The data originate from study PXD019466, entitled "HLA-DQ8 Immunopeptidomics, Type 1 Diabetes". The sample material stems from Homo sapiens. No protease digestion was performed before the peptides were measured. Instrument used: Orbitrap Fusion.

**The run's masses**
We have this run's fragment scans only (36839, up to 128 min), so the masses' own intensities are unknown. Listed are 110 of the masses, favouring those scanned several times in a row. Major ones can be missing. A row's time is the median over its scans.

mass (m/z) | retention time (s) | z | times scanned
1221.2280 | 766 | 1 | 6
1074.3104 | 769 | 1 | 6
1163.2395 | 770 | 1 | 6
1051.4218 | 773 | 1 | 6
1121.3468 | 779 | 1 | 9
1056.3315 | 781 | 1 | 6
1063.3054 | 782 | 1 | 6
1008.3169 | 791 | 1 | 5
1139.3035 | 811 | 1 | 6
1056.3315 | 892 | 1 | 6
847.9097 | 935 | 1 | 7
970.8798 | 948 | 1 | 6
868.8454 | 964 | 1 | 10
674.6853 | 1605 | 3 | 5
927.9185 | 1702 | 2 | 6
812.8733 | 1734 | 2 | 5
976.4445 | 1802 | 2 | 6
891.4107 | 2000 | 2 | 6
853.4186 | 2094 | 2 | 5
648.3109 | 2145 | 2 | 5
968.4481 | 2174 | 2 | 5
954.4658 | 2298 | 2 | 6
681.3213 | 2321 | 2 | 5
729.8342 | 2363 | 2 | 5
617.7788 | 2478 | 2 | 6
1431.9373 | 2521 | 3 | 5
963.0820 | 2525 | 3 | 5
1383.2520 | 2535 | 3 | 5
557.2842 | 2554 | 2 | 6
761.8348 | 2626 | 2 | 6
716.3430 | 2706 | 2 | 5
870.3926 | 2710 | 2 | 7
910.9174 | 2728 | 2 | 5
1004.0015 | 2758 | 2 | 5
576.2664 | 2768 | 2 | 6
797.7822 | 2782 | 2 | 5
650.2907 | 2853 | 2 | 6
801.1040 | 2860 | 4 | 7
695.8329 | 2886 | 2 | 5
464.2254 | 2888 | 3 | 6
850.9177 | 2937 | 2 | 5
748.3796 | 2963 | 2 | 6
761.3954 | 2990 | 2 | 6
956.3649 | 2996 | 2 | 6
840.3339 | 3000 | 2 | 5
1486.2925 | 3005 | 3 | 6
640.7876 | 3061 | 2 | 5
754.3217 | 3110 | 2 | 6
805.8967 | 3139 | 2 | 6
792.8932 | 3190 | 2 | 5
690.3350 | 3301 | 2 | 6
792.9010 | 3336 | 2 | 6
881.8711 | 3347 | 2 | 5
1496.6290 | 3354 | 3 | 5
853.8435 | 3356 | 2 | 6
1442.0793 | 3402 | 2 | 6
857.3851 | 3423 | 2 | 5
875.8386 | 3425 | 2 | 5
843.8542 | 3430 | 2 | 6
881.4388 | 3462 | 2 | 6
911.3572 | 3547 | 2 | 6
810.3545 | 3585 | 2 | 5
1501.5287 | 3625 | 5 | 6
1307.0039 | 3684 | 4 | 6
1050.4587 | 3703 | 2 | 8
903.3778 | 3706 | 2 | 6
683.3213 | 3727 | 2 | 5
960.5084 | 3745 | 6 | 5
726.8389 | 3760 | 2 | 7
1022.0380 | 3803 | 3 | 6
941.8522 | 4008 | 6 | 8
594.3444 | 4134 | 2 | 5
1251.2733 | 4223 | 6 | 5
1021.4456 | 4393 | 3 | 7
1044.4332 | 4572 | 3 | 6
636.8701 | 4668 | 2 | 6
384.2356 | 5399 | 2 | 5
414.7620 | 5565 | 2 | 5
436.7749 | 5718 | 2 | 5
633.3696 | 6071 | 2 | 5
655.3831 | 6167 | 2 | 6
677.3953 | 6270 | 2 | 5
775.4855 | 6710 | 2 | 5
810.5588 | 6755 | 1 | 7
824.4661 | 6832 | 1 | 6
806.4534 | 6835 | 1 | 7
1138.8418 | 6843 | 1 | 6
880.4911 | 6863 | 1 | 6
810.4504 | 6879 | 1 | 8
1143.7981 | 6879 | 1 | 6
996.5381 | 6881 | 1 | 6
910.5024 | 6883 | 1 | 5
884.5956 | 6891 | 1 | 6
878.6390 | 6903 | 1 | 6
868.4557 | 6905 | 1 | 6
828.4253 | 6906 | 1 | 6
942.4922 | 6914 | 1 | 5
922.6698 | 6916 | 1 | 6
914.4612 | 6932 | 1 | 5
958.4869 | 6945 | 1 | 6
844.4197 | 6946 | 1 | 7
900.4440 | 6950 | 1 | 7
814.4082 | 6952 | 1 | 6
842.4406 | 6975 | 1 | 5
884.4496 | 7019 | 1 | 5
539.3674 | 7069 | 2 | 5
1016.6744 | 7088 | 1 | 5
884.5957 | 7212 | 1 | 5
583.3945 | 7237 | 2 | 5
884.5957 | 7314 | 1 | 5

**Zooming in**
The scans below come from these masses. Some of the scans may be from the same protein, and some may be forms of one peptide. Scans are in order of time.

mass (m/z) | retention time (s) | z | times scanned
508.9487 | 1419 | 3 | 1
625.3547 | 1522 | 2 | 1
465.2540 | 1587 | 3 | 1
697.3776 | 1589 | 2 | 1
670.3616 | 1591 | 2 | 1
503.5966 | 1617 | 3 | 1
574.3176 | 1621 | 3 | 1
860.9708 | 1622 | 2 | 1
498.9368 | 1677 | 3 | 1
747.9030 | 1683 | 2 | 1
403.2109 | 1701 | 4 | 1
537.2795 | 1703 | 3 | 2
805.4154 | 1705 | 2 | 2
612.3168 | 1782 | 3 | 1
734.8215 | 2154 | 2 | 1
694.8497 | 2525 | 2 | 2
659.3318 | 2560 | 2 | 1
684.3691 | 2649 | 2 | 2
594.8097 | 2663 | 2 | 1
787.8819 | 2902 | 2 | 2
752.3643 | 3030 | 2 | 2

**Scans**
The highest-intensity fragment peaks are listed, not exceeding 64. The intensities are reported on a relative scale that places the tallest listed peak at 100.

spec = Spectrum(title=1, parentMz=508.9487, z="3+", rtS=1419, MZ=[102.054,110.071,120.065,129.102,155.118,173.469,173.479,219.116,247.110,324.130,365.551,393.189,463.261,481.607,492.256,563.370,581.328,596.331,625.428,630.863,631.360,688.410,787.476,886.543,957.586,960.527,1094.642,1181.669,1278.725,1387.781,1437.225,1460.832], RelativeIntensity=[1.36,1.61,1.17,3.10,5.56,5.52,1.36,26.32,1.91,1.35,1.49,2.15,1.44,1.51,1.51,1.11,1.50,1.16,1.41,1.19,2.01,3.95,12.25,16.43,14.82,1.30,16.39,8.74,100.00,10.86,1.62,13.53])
Sequence: M[+15.9949]VPSHAVVARTVGGK (99%)
From: Serotransferrin (TF, Q29443, Bos taurus), a common contaminant
What each peak is:
- immonium H, 110.07
- y1-H2O, 129.10
- a2, 219.12
- b2, 247.11
- internal PSHA, 393.19
- internal PSHAV, 492.26
- y13-H2O(2+), 630.86
- y13-NH3(2+), 631.36
- y7, 688.41
- y8, 787.48
- y9, 886.54
- y10, 957.59
- y11, 1094.64
- y12, 1181.67
- y13, 1278.73

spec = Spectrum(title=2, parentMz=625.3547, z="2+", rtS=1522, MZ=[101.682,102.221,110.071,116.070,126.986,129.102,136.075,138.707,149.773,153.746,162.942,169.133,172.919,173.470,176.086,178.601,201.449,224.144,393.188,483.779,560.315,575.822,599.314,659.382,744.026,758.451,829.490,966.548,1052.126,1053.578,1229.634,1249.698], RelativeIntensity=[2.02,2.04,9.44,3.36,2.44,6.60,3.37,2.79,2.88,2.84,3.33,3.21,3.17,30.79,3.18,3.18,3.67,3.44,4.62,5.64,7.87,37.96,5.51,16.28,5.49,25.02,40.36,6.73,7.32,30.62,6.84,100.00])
Sequence: VPSHAVVARTVGG (99%)
From: Serotransferrin (TF, Q29443, Bos taurus), a common contaminant
What each peak is:
- immonium H, 110.07
- a2, 169.13
- internal PSHA, 393.19
- y10(2+), 483.78
- y6, 560.32
- y12(2+), 575.82
- y7, 659.38
- y8, 758.45
- y9, 829.49
- y10, 966.55
- y11, 1053.58
- p, 1249.70

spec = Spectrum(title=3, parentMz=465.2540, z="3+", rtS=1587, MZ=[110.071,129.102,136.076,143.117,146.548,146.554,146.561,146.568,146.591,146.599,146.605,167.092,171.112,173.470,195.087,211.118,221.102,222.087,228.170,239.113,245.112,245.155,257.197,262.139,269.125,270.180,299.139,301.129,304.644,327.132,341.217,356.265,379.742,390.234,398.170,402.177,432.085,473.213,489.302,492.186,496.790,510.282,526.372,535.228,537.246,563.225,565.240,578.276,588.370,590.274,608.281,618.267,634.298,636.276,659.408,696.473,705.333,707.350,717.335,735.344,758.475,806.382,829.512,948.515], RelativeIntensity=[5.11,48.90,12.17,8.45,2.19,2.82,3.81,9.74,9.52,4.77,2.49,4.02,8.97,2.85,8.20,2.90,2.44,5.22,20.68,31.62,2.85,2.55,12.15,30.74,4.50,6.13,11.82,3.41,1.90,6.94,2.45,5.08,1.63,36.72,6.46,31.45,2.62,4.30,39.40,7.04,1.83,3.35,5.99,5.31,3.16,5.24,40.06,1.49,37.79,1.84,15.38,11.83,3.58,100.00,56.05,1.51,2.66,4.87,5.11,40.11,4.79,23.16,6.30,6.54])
Sequence: THYYAVAVVKKD (99%)
From: Serotransferrin (TF, Q29443, Bos taurus), a common contaminant
What each peak is:
- immonium H, 110.07
- immonium Y, 136.08
- internal AV-CO, 143.12
- internal AV, 171.11
- a2, 211.12
- b2-H2O, 221.10
- internal VK, 228.17
- b2, 239.11
- y2-NH3, 245.11
- y4(2+), 245.16
- internal KK, 257.20
- y2, 262.14
- internal VAV, 270.18
- internal YY-CO, 299.14
- internal HY, 301.13
- internal YY, 327.13
- internal AVAV, 341.22
- internal VKK, 356.27
- y7(2+), 379.74
- y3, 390.23
- internal YYA, 398.17
- b3, 402.18
- y4, 489.30
- y9(2+), 496.79
- internal HYYA, 535.23
- a4, 537.25
- b4, 565.24
- y5, 588.37
- a5, 608.28
- b5-H2O, 618.27
- b5, 636.28
- y6, 659.41
- a6, 707.35
- b6-H2O, 717.34
- b6, 735.34
- y7, 758.48
- b7, 806.38
- y8, 829.51

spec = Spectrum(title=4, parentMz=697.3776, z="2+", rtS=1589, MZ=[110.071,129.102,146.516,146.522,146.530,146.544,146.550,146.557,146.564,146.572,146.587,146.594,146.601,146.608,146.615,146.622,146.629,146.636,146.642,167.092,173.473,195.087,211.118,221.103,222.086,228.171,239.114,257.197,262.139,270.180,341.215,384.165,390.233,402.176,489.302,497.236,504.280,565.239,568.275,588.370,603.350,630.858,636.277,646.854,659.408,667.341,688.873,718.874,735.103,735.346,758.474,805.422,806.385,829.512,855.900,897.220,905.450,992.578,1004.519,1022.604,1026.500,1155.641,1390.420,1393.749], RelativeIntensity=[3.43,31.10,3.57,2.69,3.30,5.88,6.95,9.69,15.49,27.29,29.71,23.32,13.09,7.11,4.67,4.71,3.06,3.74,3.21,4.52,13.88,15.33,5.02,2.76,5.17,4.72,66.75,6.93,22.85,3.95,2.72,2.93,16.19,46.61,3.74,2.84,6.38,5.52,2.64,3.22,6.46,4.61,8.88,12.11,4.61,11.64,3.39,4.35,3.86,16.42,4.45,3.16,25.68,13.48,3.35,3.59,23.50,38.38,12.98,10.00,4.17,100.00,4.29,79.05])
Same neutral mass as scan 3, in a different charge state and at about the same time. Recurring here: scan 3's b7, y2, y3, y4, y5, y6, y7 and y8.
Sequence: THYYAVAVVKKD (99%)
From: Serotransferrin (TF, Q29443, Bos taurus), a common contaminant
What each peak is:
- immonium H, 110.07
- a2, 211.12
- b2-H2O, 221.10
- internal VK, 228.17
- b2, 239.11
- internal KK, 257.20
- y2, 262.14
- internal VAV, 270.18
- internal AVAV, 341.22
- b3-H2O, 384.17
- y3, 390.23
- b3, 402.18
- y4, 489.30
- internal YYAV, 497.24
- b4, 565.24
- y5, 588.37
- b11(2+), 630.86
- b5, 636.28
- y11(2+), 646.85
- y6, 659.41
- b6, 735.35
- y7, 758.47
- b7, 806.39
- y8, 829.51
- b8, 905.45
- y9, 992.58
- b9, 1004.52
- y10, 1155.64
- p, 1393.75

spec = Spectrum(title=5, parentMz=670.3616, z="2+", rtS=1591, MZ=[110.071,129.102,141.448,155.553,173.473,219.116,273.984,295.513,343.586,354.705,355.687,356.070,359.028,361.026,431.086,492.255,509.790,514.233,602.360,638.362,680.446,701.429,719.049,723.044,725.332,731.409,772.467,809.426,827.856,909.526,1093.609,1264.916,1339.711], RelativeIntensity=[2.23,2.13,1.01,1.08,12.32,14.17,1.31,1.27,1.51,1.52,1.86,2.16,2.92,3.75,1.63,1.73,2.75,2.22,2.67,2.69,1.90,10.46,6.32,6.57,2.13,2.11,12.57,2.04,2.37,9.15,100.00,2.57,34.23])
Compared with scan 1, the neutral mass is about 185.12 Da lighter. Moved by the same mass: scan 1's y8 to 602.36 (y6 here), y9 to 701.43 (y7 here), y10 to 772.47 (y8 here), y11 to 909.53 (y9 here), y13 to 1093.61 (y11 here).
Sequence: M[+15.9949]VPSHAVVARTVG (90%)
From: Serotransferrin (TF, Q29443, Bos taurus), a common contaminant
What each peak is:
- immonium H, 110.07
- a2, 219.12
- internal PSHAV, 492.26
- y6, 602.36
- p-CH4SO(2+), 638.36
- y7, 701.43
- y8, 772.47
- y9, 909.53
- y11, 1093.61
- p, 1339.71

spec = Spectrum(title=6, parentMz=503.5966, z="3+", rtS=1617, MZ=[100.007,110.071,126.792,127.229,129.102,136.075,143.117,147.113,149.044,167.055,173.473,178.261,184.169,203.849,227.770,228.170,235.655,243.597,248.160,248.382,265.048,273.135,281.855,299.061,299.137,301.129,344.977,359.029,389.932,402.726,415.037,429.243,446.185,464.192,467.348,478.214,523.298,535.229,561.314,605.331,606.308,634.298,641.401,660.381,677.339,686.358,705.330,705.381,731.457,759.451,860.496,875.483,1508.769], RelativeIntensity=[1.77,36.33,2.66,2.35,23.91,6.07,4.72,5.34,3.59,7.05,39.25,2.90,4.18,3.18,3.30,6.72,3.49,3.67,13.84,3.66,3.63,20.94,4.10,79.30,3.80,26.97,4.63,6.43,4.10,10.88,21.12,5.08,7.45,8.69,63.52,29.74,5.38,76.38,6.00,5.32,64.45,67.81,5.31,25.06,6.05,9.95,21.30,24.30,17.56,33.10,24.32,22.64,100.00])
Sequence: HYYAVAVVKKDTD (99%)
From: Serotransferrin (TF, Q29443, Bos taurus), a common contaminant
What each peak is:
- immonium H, 110.07
- immonium Y, 136.08
- internal VK, 228.17
- a2, 273.14
- b2, 301.13
- y7(2+), 402.73
- y8-H2O(2+), 429.24
- b3-H2O, 446.19
- b3, 464.19
- y4, 478.21
- y10(2+), 523.30
- b4, 535.23
- y5, 606.31
- b5, 634.30
- a6, 677.34
- y12(2+), 686.36
- b6, 705.33
- y6, 705.38
- y8, 875.48
- p, 1508.77

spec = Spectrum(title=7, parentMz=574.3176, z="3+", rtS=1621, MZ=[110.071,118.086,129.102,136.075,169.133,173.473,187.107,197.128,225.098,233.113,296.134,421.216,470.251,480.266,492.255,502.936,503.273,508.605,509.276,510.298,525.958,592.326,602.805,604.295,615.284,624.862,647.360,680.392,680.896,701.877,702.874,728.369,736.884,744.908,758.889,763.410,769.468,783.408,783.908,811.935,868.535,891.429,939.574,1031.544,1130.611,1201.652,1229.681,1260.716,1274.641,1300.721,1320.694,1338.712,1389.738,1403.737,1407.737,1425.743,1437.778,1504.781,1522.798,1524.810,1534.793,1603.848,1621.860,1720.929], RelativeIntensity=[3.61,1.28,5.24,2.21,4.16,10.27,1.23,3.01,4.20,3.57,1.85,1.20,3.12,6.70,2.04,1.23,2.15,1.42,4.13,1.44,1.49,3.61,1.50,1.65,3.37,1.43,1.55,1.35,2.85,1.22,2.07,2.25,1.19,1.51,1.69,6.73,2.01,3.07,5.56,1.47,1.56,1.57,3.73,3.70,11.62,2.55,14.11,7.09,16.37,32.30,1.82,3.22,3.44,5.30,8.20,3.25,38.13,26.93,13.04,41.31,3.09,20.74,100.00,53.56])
Against scan 2, this peptide measures about 471.24 Da heavier. Shifted by that mass: scan 2's y6 to 1031.54 (y10 here), y7 to 1130.61 (y11 here), y8 to 1229.68 (y12 here), y9 to 1300.72 (y13 here), y10 to 1437.78 (y14 here).
Sequence: VPSHAVVARTVGGKEDV (99%)
From: Serotransferrin (TF, Q29443, Bos taurus), a common contaminant
What each peak is:
- immonium H, 110.07
- y1, 118.09
- a2, 169.13
- b2, 197.13
- internal SH, 225.10
- y2, 233.11
- internal SHA, 296.13
- b4, 421.22
- b5, 492.26
- y6, 604.30
- b14(2+), 680.39
- b15(2+), 744.91
- y10, 1031.54
- y11, 1130.61
- y12, 1229.68
- y13, 1300.72
- y14, 1437.78
- y15, 1524.81
- b16, 1603.85
- y16, 1621.86
- p, 1720.93
Probably co-isolated: DRNTQIYKAQAQTDRESLR (4+), giving b5 615.28, b6 728.37, b7 891.43, y11 1274.64

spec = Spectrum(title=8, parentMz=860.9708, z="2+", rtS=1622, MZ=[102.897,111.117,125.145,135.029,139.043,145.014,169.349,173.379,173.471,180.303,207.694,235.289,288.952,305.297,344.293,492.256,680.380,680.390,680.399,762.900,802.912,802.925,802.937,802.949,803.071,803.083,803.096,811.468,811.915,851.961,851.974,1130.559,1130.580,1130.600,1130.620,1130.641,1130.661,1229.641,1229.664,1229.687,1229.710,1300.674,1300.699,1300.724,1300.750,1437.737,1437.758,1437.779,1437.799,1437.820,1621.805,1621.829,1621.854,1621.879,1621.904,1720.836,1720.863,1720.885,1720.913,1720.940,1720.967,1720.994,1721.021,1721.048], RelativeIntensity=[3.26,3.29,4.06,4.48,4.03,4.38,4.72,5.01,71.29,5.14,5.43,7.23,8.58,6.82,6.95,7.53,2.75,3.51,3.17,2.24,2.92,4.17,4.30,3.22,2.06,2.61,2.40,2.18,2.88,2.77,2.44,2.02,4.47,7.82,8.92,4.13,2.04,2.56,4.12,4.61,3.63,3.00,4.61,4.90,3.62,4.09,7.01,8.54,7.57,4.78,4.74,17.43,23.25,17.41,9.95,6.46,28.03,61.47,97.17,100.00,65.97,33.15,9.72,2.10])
The same neutral mass as scan 7, in a different charge state and at about the same time. Recurring here: scan 7's b5, b14(2+), y11, y12, y13, y14 and y16.
Sequence: VPSHAVVARTVGGKEDV (90%)
From: Serotransferrin (TF, Q29443, Bos taurus), a common contaminant
What each peak is:
- b5, 492.26
- b14(2+), 680.40
- y15(2+), 762.90
- y16-NH3(2+), 802.93
- p-H2O(2+), 851.96
- y11, 1130.62
- y12, 1229.69
- y13, 1300.72
- y14, 1437.78
- y16, 1621.85
- p, 1720.94

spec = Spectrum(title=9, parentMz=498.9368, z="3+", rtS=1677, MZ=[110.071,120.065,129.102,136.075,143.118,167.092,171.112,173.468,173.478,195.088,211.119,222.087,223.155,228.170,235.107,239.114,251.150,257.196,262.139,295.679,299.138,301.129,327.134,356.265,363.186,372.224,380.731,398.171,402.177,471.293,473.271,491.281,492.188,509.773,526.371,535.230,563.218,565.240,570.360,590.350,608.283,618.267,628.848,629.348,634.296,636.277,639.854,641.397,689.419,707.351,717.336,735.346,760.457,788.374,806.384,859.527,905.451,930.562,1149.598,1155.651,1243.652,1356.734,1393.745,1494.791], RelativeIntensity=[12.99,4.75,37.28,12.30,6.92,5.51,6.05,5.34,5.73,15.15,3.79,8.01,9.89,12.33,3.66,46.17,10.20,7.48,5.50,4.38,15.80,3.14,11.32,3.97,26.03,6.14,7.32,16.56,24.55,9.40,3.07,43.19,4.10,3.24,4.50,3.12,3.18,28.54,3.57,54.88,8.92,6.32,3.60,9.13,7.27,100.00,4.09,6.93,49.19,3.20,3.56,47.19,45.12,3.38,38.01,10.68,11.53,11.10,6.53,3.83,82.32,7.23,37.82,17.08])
Against scan 4, this peptide measures about 101.05 Da heavier. The peaks in common include that scan's b2, b3, b4, b5, b6, b7 and b8. Moved by the same mass: scan 4's y2 to 363.19 (y3 here), y3 to 491.28 (y4 here), y4 to 590.35 (y5 here), y5 to 689.42 (y6 here), y6 to 760.46 (y7 here).
Sequence: THYYAVAVVKKDT (99%)
From: Serotransferrin (TF, Q29443, Bos taurus), a common contaminant
What each peak is:
- immonium H, 110.07
- y1, 120.07
- immonium Y, 136.08
- internal AV-CO, 143.12
- internal AV, 171.11
- a2, 211.12
- internal VK, 228.17
- internal YA, 235.11
- b2, 239.11
- internal KK, 257.20
- y5(2+), 295.68
- internal YY-CO, 299.14
- internal HY, 301.13
- internal YY, 327.13
- internal VKK, 356.27
- y3, 363.19
- internal KKD, 372.22
- y7(2+), 380.73
- internal YYA, 398.17
- b3, 402.18
- internal VKKD, 471.29
- y4-H2O, 473.27
- y4, 491.28
- internal HYYA, 535.23
- b4, 565.24
- y5, 590.35
- a5, 608.28
- b5-H2O, 618.27
- y11(2+), 628.85
- b5, 636.28
- y6, 689.42
- a6, 707.35
- b6-H2O, 717.34
- b6, 735.35
- y7, 760.46
- b7-H2O, 788.37
- b7, 806.38
- y8, 859.53
- b8, 905.45
- y9, 930.56
- y12, 1393.75
- p, 1494.79

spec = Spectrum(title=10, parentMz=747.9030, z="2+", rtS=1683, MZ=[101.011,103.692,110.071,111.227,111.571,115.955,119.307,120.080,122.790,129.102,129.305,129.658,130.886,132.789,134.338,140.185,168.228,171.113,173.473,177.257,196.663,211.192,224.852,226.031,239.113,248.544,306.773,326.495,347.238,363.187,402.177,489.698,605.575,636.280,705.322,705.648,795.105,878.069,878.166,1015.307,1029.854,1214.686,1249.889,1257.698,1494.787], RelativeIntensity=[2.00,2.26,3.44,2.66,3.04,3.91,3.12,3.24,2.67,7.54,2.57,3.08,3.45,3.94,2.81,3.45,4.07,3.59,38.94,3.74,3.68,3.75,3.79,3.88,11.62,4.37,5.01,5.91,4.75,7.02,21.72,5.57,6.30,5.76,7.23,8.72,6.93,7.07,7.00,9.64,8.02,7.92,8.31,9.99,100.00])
The same neutral mass as scan 9, in a different charge state and at about the same time. Shared peaks include scan 9's b2, b3, b5 and y3.
Sequence: THYYAVAVVKKDT (90%)
From: Serotransferrin (TF, Q29443, Bos taurus), a common contaminant
What each peak is:
- immonium H, 110.07
- b2, 239.11
- y3, 363.19
- b3, 402.18
- b5, 636.28
- p, 1494.79

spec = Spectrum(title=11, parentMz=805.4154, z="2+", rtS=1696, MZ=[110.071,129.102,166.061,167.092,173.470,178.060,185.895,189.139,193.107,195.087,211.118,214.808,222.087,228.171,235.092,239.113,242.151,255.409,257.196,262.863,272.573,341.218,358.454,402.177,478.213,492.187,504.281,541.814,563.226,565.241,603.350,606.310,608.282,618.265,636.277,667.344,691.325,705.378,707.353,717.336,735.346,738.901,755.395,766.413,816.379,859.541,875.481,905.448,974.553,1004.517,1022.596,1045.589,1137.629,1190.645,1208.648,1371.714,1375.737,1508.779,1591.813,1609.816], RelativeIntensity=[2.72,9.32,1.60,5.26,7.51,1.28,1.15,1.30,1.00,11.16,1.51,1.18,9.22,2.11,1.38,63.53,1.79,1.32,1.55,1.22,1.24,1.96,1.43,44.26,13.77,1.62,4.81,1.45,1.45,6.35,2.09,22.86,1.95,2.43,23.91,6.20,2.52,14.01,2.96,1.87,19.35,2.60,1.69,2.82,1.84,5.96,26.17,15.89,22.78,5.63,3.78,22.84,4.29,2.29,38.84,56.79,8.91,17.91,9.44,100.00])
Relative to scan 6, this peptide measures about 101.05 Da heavier. Recurring here: that scan's y4, y5, y6 and y8. Shifted by that mass: that scan's b2 to 402.18 (b3 here), b3 to 565.24 (b4 here), b4 to 636.28 (b5 here), b5 to 735.35 (b6 here).
Sequence: THYYAVAVVKKDTD (99%)
From: Serotransferrin (TF, Q29443, Bos taurus), a common contaminant
What each peak is:
- immonium H, 110.07
- a2, 211.12
- internal VK, 228.17
- y2, 235.09
- b2, 239.11
- internal AVA, 242.15
- internal KK, 257.20
- internal AVAV, 341.22
- b3, 402.18
- y4, 478.21
- b4, 565.24
- y5, 606.31
- a5, 608.28
- b5-H2O, 618.27
- b5, 636.28
- y6, 705.38
- a6, 707.35
- b6-H2O, 717.34
- b6, 735.35
- b13(2+), 738.90
- y8, 875.48
- b8, 905.45
- y9, 974.55
- b9, 1004.52
- y10, 1045.59
- y11-H2O, 1190.65
- y11, 1208.65
- y12, 1371.71
- b12, 1375.74
- y13, 1508.78
- p, 1609.82

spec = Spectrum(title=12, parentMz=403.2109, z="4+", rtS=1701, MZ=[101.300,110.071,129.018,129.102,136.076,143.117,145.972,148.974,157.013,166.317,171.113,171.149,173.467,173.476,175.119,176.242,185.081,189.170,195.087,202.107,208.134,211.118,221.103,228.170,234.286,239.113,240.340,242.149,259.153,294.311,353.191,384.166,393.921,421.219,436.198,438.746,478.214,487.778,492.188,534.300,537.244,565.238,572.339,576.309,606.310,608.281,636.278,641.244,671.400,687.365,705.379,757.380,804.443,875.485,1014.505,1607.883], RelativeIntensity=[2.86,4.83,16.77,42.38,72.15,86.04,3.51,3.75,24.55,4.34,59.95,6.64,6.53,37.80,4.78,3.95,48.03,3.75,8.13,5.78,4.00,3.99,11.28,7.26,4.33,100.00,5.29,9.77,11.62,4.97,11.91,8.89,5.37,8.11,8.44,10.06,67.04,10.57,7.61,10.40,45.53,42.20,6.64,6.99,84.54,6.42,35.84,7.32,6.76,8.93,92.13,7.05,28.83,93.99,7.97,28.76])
Same neutral mass as scan 11, at another charge and at about the same time. The peaks in common include that scan's b2, b4, b5, y4, y5, y6 and y8.
Sequence: THYYAVAVVKKDTD (99%)
From: Serotransferrin (TF, Q29443, Bos taurus), a common contaminant
What each peak is:
- immonium H, 110.07
- immonium Y, 136.08
- internal AV-CO, 143.12
- internal AV, 171.11
- a2, 211.12
- b2-H2O, 221.10
- internal VK, 228.17
- b2, 239.11
- internal AVA, 242.15
- y6(2+), 353.19
- b3-H2O, 384.17
- y4, 478.21
- y9(2+), 487.78
- a4, 537.24
- b4, 565.24
- y5, 606.31
- a5, 608.28
- b5, 636.28
- y6-H2O, 687.37
- y6, 705.38
- y7, 804.44
- y8, 875.49

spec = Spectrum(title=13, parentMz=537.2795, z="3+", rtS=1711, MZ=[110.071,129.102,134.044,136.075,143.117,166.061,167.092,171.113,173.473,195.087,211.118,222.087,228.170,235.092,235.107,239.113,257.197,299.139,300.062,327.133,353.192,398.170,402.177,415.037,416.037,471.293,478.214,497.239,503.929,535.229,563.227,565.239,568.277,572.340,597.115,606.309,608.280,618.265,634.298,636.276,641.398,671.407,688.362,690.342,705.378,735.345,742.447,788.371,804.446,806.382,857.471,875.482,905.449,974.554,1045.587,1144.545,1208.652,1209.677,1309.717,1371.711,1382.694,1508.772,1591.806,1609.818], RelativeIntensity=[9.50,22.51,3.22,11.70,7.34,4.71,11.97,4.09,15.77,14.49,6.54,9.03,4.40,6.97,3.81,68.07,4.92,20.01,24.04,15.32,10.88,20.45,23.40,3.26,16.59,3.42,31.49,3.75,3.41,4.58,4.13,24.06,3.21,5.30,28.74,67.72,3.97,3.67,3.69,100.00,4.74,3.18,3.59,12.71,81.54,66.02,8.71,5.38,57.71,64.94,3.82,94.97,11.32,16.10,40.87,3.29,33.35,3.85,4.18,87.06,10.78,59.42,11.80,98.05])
Same neutral mass as scan 11, at another charge and at about the same time. Shared peaks include scan 11's y5, y6, y8, y9, y10, y11, y12 and y13.
Sequence: THYYAVAVVKKDTD (99%)
From: Serotransferrin (TF, Q29443, Bos taurus), a common contaminant
What each peak is:
- immonium H, 110.07
- y1, 134.04
- immonium Y, 136.08
- internal AV-CO, 143.12
- internal AV, 171.11
- a2, 211.12
- internal VK, 228.17
- y2, 235.09
- internal YA, 235.11
- b2, 239.11
- internal KK, 257.20
- internal YY-CO, 299.14
- internal YY, 327.13
- y6(2+), 353.19
- internal YYA, 398.17
- b3, 402.18
- internal VKKD, 471.29
- y4, 478.21
- internal YYAV, 497.24
- internal HYYA, 535.23
- b4, 565.24
- y5, 606.31
- a5, 608.28
- b5-H2O, 618.27
- b5, 636.28
- y6, 705.38
- b6, 735.35
- b7-H2O, 788.37
- y7, 804.45
- b7, 806.38
- y8-H2O, 857.47
- y8, 875.48
- b8, 905.45
- y9, 974.55
- y10, 1045.59
- y11, 1208.65
- y12, 1371.71
- y13, 1508.77
- p, 1609.82

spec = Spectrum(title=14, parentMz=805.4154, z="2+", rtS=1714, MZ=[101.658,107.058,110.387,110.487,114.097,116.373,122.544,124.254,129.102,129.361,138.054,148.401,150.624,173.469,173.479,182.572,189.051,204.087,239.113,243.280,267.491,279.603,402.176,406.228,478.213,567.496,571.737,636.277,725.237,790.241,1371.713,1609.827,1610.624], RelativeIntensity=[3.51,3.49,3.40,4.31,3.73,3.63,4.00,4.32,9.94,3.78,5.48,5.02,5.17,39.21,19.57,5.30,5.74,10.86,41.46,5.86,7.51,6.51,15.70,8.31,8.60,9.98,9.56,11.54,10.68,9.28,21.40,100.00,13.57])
The same precursor as scan 11 and at about the same time. The peaks in common include scan 11's b2, b3, b5, y4 and y12.
Sequence: THYYAVAVVKKDTD (90%)
From: Serotransferrin (TF, Q29443, Bos taurus), a common contaminant
What each peak is:
- b2, 239.11
- b3, 402.18
- y4, 478.21
- b5, 636.28
- y12, 1371.71
- p, 1609.83

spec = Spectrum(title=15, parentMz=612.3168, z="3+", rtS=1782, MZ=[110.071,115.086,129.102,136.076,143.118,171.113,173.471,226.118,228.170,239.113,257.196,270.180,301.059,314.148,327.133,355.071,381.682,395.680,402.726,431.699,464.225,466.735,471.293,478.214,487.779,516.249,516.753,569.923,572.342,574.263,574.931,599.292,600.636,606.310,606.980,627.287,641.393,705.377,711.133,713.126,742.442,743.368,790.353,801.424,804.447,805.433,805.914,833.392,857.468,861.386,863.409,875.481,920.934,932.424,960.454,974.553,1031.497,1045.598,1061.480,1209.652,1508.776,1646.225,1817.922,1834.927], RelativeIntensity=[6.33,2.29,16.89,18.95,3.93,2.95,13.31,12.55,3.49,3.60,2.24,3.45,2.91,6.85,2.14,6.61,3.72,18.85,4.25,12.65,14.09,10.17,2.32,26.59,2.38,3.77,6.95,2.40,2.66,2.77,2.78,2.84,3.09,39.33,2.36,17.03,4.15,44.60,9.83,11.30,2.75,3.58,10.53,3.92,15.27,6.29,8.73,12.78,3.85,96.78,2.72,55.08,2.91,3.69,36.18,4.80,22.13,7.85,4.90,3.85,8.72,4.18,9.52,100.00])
Against scan 13, this peptide measures about 225.11 Da heavier. The peaks in common include scan 13's y4, y5, y6, y7, y8, y9, y10 and y13. Moved by the same mass: that scan's b2 to 464.23 (b4 here), b3 to 627.29 (b5 here), b4 to 790.35 (b6 here), b5 to 861.39 (b7 here), b6 to 960.45 (b8 here).
Sequence: PQTHYYAVAVVKKDTD (99%)
From: Serotransferrin (TF, Q29443, Bos taurus), a common contaminant
What each peak is:
- immonium H, 110.07
- immonium Y, 136.08
- internal AV-CO, 143.12
- internal AV, 171.11
- b2, 226.12
- internal VK, 228.17
- internal TH, 239.11
- internal KK, 257.20
- internal VAV, 270.18
- b5(2+), 314.15
- internal YY, 327.13
- b6(2+), 395.68
- y7(2+), 402.73
- b4, 464.23
- internal VKKD, 471.29
- y4, 478.21
- y9(2+), 487.78
- b9(2+), 516.25
- a5, 599.29
- y5, 606.31
- b5, 627.29
- y6, 705.38
- b6, 790.35
- y7, 804.45
- a7, 833.39
- y8-H2O, 857.47
- b7, 861.39
- y8, 875.48
- b8, 960.45
- y9, 974.55
- b9, 1031.50
- y10, 1045.60
- y13, 1508.78
- p, 1834.93

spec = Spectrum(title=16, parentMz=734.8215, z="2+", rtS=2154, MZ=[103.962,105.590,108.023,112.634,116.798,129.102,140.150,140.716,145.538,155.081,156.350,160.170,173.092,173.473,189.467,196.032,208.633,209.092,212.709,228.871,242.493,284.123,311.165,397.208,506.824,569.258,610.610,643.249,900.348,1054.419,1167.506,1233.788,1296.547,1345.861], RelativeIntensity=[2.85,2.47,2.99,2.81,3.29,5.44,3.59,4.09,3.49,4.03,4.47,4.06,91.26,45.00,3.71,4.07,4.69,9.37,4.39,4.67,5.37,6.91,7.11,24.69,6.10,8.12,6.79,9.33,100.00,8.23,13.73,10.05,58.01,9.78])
Sequence: FHGEGDQEPGLEPG (90%)
From: DnaJ homolog subfamily A member 1 (DNAJA1, P31689)
What each peak is:
- y2-H2O, 155.08
- y2, 173.09
- y3-H2O, 284.12
- y4-H2O, 397.21
- b6, 643.25
- b8, 900.35
- b10, 1054.42
- b11, 1167.51
- b12, 1296.55

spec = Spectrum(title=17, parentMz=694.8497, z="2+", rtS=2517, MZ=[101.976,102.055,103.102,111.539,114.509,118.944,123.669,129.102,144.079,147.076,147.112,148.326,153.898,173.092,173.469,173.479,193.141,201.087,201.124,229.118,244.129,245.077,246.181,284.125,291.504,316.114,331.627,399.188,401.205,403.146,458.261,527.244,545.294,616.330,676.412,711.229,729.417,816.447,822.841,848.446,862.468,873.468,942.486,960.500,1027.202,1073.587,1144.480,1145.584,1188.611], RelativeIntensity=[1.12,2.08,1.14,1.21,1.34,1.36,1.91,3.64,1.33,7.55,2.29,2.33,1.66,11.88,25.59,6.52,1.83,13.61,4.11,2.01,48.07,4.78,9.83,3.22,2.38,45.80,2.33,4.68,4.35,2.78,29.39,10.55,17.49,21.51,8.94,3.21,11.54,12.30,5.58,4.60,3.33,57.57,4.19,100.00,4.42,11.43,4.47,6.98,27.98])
Sequence: AEDLSGSIASPDVK (99%)
From: Protein YIPF4 (YIPF4, Q9BSR8)
What each peak is:
- immonium E, 102.06
- y1-H2O, 129.10
- y1, 147.11
- a2, 173.09
- b2, 201.09
- internal LS, 201.12
- internal DL, 229.12
- internal ED, 245.08
- y2, 246.18
- b3, 316.11
- internal SPDV, 399.19
- y4, 458.26
- y5, 545.29
- y6, 616.33
- y7, 729.42
- y8, 816.45
- y9, 873.47
- y10-H2O, 942.49
- y10, 960.50
- y11, 1073.59
- y12, 1188.61

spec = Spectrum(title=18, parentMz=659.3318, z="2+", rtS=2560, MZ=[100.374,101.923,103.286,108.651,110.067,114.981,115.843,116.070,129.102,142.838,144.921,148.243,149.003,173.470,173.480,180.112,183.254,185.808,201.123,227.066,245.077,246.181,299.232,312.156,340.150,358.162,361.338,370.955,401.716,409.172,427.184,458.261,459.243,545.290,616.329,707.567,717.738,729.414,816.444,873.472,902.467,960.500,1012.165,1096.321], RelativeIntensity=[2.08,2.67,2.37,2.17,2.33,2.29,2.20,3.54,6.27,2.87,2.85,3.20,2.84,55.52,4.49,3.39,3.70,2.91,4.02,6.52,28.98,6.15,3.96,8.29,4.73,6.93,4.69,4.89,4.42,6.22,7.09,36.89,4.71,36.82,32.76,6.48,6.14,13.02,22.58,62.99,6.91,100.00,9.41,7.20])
Compared with scan 17, this peptide measures about 71.04 Da lighter. Recurring here: scan 17's y2, y4, y5, y6, y7, y8, y9 and y10. Shifted by that mass: scan 17's b3 to 245.08 (b2 here).
Sequence: EDLSGSIASPDVK (99%)
From: Protein YIPF4 (YIPF4, Q9BSR8)
What each peak is:
- y1-H2O, 129.10
- internal LS, 201.12
- b2-H2O, 227.07
- b2, 245.08
- y2, 246.18
- internal PDV, 312.16
- b3-H2O, 340.15
- b3, 358.16
- b4-H2O, 427.18
- y4, 458.26
- y5, 545.29
- y6, 616.33
- y7, 729.41
- y8, 816.44
- y9, 873.47
- y10, 960.50

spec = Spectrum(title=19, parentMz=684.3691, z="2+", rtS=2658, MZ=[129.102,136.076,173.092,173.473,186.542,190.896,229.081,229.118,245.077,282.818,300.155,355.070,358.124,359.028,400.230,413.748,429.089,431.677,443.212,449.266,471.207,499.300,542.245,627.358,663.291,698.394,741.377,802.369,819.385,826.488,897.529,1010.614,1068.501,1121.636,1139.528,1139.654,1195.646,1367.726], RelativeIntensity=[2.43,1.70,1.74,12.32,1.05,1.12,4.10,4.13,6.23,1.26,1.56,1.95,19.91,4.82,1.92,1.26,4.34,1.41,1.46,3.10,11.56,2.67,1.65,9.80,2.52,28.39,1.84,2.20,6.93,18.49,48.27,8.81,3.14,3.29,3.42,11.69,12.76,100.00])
Sequence: [+42.0106]-ADEIAKAQVARPG (99%)
From: Adenosine 5'-monophosphoramidase HINT1 (HINT1, P49773)
What each peak is:
- y2, 173.09
- b2, 229.08
- internal DE, 245.08
- b3, 358.12
- y4, 400.23
- y8(2+), 413.75
- a4, 443.21
- y9(2+), 449.27
- b4, 471.21
- y5, 499.30
- b5, 542.25
- y6, 627.36
- y7, 698.39
- b7, 741.38
- y8, 826.49
- y9, 897.53
- y10, 1010.61
- y11-H2O, 1121.64
- y11, 1139.65
- b11, 1195.65
- p, 1367.73

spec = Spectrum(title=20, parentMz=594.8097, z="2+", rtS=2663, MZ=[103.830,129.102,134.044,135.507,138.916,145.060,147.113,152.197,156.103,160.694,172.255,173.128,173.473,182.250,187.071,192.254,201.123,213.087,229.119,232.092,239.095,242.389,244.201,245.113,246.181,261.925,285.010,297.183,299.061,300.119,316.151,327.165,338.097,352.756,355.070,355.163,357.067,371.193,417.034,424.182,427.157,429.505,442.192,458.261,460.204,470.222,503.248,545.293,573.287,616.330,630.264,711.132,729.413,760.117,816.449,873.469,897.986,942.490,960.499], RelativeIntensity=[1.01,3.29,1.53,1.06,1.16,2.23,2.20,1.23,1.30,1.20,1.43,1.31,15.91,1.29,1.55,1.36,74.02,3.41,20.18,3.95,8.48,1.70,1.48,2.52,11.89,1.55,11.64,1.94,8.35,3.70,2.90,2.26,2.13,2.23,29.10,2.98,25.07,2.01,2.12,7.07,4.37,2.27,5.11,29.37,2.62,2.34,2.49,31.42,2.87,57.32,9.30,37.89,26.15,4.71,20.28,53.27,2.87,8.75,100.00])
Compared with scan 18, the neutral mass is about 129.04 Da lighter. Recurring here: that scan's y2, y4, y5, y6, y7, y8, y9 and y10. Shifted by that mass: scan 18's b3 to 229.12 (b2 here).
Sequence: DLSGSIASPDVK (99%)
From: Protein YIPF4 (YIPF4, Q9BSR8)
What each peak is:
- y1-H2O, 129.10
- internal SG, 145.06
- y1, 147.11
- a2, 201.12
- internal PD, 213.09
- b2, 229.12
- internal SGS, 232.09
- y2, 246.18
- internal SPD, 300.12
- b3, 316.15
- b4-H2O, 355.16
- b5-H2O, 442.19
- y4, 458.26
- b5, 460.20
- y5, 545.29
- b6, 573.29
- y6, 616.33
- y7, 729.41
- y8, 816.45
- y9, 873.47
- y10-H2O, 942.49
- y10, 960.50

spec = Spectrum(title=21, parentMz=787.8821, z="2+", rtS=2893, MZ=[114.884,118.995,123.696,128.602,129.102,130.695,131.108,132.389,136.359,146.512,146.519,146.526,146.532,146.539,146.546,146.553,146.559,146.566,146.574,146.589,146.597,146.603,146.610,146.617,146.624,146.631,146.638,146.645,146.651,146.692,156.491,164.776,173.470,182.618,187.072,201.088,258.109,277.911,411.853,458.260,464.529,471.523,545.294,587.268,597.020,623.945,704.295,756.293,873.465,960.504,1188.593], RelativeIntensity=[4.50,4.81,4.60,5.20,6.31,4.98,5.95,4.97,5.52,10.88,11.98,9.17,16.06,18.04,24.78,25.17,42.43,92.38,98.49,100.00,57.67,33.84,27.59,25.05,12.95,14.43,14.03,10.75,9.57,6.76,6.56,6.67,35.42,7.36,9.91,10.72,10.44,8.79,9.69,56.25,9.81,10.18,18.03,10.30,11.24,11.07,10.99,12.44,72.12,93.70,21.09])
Compared with scan 17, the neutral mass is about 186.06 Da heavier. The peaks in common include that scan's y4, y5, y9, y10 and y12.
Sequence: ADAEDLSGSIASPDVK (90%)
From: Protein YIPF4 (YIPF4, Q9BSR8)
What each peak is:
- y1-H2O, 129.10
- b2, 187.07
- b3, 258.11
- y4, 458.26
- y5, 545.29
- y9, 873.47
- y10, 960.50
- y12, 1188.59

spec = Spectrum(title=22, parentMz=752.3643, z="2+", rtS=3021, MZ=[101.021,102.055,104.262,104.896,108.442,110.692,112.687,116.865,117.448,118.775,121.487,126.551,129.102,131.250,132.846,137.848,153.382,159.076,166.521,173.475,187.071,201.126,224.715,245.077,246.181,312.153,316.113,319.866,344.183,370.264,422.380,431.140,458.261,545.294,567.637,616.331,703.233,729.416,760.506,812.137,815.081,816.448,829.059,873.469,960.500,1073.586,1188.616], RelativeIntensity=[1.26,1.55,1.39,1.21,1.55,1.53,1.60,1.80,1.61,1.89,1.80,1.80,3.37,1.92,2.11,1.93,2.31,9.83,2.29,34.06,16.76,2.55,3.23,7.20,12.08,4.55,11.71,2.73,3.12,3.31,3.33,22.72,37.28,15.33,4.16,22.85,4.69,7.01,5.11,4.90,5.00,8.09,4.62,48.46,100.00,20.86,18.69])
Compared with scan 21, this peptide measures about 71.04 Da lighter. Recurring here: scan 21's y4, y5, y9, y10 and y12. Moved by the same mass: that scan's b3 to 187.07 (b2 here).
Sequence: DAEDLSGSIASPDVK (99%)
From: Protein YIPF4 (YIPF4, Q9BSR8)
What each peak is:
- immonium E, 102.06
- y1-H2O, 129.10
- a2, 159.08
- b2, 187.07
- internal LS, 201.13
- internal ED, 245.08
- y2, 246.18
- internal PDV, 312.15
- b3, 316.11
- y3-NH3, 344.18
- b4, 431.14
- y4, 458.26
- y5, 545.29
- y6, 616.33
- y7, 729.42
- y8, 816.45
- y9, 873.47
- y10, 960.50
- y11, 1073.59
- y12, 1188.62

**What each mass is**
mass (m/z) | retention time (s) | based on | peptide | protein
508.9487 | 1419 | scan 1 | M[+15.9949]VPSHAVVARTVGGK | TF of Bos taurus, a contaminant
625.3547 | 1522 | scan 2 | VPSHAVVARTVGG | TF of Bos taurus, a contaminant
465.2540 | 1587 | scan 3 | THYYAVAVVKKD | TF of Bos taurus, a contaminant
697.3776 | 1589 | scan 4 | THYYAVAVVKKD | TF of Bos taurus, a contaminant
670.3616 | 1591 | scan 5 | M[+15.9949]VPSHAVVARTVG | TF of Bos taurus, a contaminant
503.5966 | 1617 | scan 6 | HYYAVAVVKKDTD | TF of Bos taurus, a contaminant
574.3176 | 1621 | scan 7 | VPSHAVVARTVGGKEDV | TF of Bos taurus, a contaminant
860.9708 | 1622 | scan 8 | VPSHAVVARTVGGKEDV | TF of Bos taurus, a contaminant
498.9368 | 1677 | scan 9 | THYYAVAVVKKDT | TF of Bos taurus, a contaminant
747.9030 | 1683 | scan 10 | THYYAVAVVKKDT | TF of Bos taurus, a contaminant
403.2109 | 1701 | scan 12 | THYYAVAVVKKDTD | TF of Bos taurus, a contaminant
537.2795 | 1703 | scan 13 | THYYAVAVVKKDTD | TF of Bos taurus, a contaminant
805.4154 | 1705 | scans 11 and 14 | THYYAVAVVKKDTD | TF of Bos taurus, a contaminant
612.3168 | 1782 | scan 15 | PQTHYYAVAVVKKDTD | TF of Bos taurus, a contaminant
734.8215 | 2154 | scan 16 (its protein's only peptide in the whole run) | FHGEGDQEPGLEPG | DNAJA1 (rests on one peptide)
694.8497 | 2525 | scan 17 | AEDLSGSIASPDVK | YIPF4
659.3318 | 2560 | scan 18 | EDLSGSIASPDVK | YIPF4
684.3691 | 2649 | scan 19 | [+42.0106]-ADEIAKAQVARPG | HINT1
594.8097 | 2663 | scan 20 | DLSGSIASPDVK | YIPF4
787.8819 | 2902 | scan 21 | ADAEDLSGSIASPDVK | YIPF4
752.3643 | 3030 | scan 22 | DAEDLSGSIASPDVK | YIPF4

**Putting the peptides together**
- Scans 1, 2, 3, 4, 5, 6, 7, 8, 9, 10, 11, 12, 13, 14 and 15: 9 peptides of Serotransferrin (TF, Q29443, Bos taurus), a common contaminant. These scans cover residues 109-124 and 268-285 of its 704 residues.
- Scans 17, 18, 20, 21 and 22: 5 peptides of Protein YIPF4 (YIPF4, Q9BSR8). These scans cover residues 23-38 of its 244 residues.